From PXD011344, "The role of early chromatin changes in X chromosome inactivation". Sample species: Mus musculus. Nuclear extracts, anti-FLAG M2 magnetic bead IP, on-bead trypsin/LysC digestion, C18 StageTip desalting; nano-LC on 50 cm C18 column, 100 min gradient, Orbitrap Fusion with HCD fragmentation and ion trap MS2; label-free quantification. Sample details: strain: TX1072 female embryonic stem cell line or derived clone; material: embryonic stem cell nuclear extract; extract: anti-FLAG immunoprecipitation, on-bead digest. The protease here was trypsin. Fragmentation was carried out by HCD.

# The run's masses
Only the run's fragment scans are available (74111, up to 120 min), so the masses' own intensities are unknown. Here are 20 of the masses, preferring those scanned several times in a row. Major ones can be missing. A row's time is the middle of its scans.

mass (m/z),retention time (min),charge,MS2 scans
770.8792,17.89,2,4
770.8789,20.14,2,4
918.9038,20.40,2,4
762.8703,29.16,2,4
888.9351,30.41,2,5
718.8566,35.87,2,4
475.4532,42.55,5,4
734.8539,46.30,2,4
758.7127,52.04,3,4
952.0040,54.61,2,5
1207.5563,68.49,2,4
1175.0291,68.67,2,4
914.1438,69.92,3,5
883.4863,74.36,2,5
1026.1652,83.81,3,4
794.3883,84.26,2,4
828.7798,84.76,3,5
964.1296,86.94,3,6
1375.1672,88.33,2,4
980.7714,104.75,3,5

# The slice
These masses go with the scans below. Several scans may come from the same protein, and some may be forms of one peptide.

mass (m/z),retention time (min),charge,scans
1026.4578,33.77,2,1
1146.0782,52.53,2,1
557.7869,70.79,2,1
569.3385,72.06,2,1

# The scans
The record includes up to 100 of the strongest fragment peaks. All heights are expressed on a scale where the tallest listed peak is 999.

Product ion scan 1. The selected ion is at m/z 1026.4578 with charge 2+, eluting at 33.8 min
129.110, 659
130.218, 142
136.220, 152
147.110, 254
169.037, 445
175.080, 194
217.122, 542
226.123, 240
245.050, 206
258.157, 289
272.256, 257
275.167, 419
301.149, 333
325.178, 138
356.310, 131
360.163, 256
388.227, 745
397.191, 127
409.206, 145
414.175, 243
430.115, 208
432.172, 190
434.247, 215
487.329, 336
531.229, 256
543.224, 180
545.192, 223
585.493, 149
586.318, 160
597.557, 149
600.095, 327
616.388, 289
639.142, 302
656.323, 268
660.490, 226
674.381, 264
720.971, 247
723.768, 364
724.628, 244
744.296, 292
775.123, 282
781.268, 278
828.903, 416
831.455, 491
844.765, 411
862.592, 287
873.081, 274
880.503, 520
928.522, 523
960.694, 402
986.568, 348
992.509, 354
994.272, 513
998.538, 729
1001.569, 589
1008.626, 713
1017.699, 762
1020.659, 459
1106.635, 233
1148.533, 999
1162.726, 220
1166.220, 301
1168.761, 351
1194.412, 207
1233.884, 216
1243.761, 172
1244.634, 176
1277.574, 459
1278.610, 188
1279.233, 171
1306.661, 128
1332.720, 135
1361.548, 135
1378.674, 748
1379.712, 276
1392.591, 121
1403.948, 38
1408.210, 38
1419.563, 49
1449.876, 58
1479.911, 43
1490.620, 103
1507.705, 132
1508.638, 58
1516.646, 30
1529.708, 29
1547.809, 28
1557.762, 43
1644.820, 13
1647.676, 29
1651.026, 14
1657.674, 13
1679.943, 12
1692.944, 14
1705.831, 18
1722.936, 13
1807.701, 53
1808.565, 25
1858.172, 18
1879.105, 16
Top hit: LMDGQETEDSDSQEVLQK
Estimated confidence: very strong, 99%
From: U3 small nucleolar RNA-associated protein 14 homolog B (Utp14b, Q6EJB6)
Matched peaks: y1 (147.11); y2 (275.17); y4 (487.33); y5 (616.39); y7 (831.46); y10 (1148.53); y11 (1277.57); y12 (1378.67); y13 (1507.71); b3 (360.16); y13-NH3 (1490.62); b13-NH3 (1419.56); b15-NH3 (1647.68)

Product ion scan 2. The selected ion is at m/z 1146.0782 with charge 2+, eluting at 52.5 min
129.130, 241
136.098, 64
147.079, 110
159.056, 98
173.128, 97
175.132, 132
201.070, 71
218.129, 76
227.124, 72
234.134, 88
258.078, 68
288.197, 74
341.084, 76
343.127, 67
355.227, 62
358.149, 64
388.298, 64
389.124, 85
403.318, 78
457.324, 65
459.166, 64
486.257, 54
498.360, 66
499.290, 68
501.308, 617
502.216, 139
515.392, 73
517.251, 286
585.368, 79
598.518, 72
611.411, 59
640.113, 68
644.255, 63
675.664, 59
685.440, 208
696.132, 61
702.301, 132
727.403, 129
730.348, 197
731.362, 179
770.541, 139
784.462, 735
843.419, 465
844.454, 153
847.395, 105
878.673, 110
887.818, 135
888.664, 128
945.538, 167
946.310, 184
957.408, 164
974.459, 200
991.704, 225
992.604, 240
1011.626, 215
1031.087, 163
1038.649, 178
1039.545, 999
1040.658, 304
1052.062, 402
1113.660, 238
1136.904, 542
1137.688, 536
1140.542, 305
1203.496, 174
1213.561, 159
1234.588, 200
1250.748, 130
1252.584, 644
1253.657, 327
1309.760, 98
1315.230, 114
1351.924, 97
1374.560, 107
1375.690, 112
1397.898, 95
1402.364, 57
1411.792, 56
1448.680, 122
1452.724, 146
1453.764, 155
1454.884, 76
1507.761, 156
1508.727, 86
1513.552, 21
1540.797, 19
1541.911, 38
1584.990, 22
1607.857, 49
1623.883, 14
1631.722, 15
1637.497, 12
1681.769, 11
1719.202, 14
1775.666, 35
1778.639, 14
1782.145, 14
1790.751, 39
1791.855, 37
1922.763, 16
Top hit: RESEVELPVPGAGADGPEPGLSK
Estimated confidence: strong, 90%
From: RNA binding protein fox-1 homolog 2 (Rbfox2, Q8BP71)
Matched peaks: y5 (501.31); y7 (727.40); y14 (1252.58); y16 (1448.68); b4 (502.22); b6 (730.35); b7 (843.42); b9 (1039.55); b15 (1507.76); y14-H2O (1234.59); b14-NH3 (1375.69); b6+i (731.36)

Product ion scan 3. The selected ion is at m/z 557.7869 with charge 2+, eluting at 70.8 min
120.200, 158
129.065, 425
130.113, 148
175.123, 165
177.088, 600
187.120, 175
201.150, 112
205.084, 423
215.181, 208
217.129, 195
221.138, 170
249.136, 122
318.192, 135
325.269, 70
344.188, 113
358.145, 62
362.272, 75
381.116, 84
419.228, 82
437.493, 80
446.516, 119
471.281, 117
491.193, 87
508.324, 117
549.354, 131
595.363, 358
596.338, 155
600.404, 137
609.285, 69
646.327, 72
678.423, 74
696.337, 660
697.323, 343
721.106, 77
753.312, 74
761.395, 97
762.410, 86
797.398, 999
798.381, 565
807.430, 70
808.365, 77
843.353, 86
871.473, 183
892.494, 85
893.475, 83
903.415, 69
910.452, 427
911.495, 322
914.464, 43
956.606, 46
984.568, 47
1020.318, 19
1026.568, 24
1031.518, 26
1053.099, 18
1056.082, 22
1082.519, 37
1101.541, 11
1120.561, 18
Top hit: GFLTTSFWR
Estimated confidence: very strong, 99%
From: mRNA export factor GLE1 (Gle1, Q8R322)
Matched peaks: y1 (175.12); y5 (696.34); y6 (797.40); y7 (910.45); b3 (318.19); b4 (419.23); y7-H2O (892.49); y7-NH3 (893.48)

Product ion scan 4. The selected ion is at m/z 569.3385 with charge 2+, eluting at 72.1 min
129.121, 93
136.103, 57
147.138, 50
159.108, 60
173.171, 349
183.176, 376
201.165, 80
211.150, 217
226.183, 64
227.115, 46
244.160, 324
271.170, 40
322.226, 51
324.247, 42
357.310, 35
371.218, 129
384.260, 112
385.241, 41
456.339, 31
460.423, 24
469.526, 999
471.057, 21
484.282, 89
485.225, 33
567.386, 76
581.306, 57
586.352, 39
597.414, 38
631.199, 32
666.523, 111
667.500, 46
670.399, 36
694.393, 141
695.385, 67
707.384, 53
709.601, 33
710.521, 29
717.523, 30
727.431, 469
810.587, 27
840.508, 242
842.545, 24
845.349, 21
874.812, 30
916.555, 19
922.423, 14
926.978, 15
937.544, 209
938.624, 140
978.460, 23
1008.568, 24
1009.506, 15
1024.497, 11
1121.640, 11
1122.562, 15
Top hit: SIPLGCPLLPK
Estimated confidence: very strong, 99%
From: A-kinase anchor protein 1, mitochondrial (Akap1, O08715)
Matched peaks: y2 (244.16); y5 (567.39); y6 (670.40); y7 (727.43); y8 (840.51); y9 (937.54); int PLGCPL (581.31)

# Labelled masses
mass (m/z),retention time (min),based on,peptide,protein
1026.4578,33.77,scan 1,LMDGQETEDSDSQEVLQK,Utp14b
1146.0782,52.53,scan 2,RESEVELPVPGAGADGPEPGLSK,Rbfox2
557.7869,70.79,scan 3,GFLTTSFWR,Gle1
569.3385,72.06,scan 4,SIPLGCPLLPK,Akap1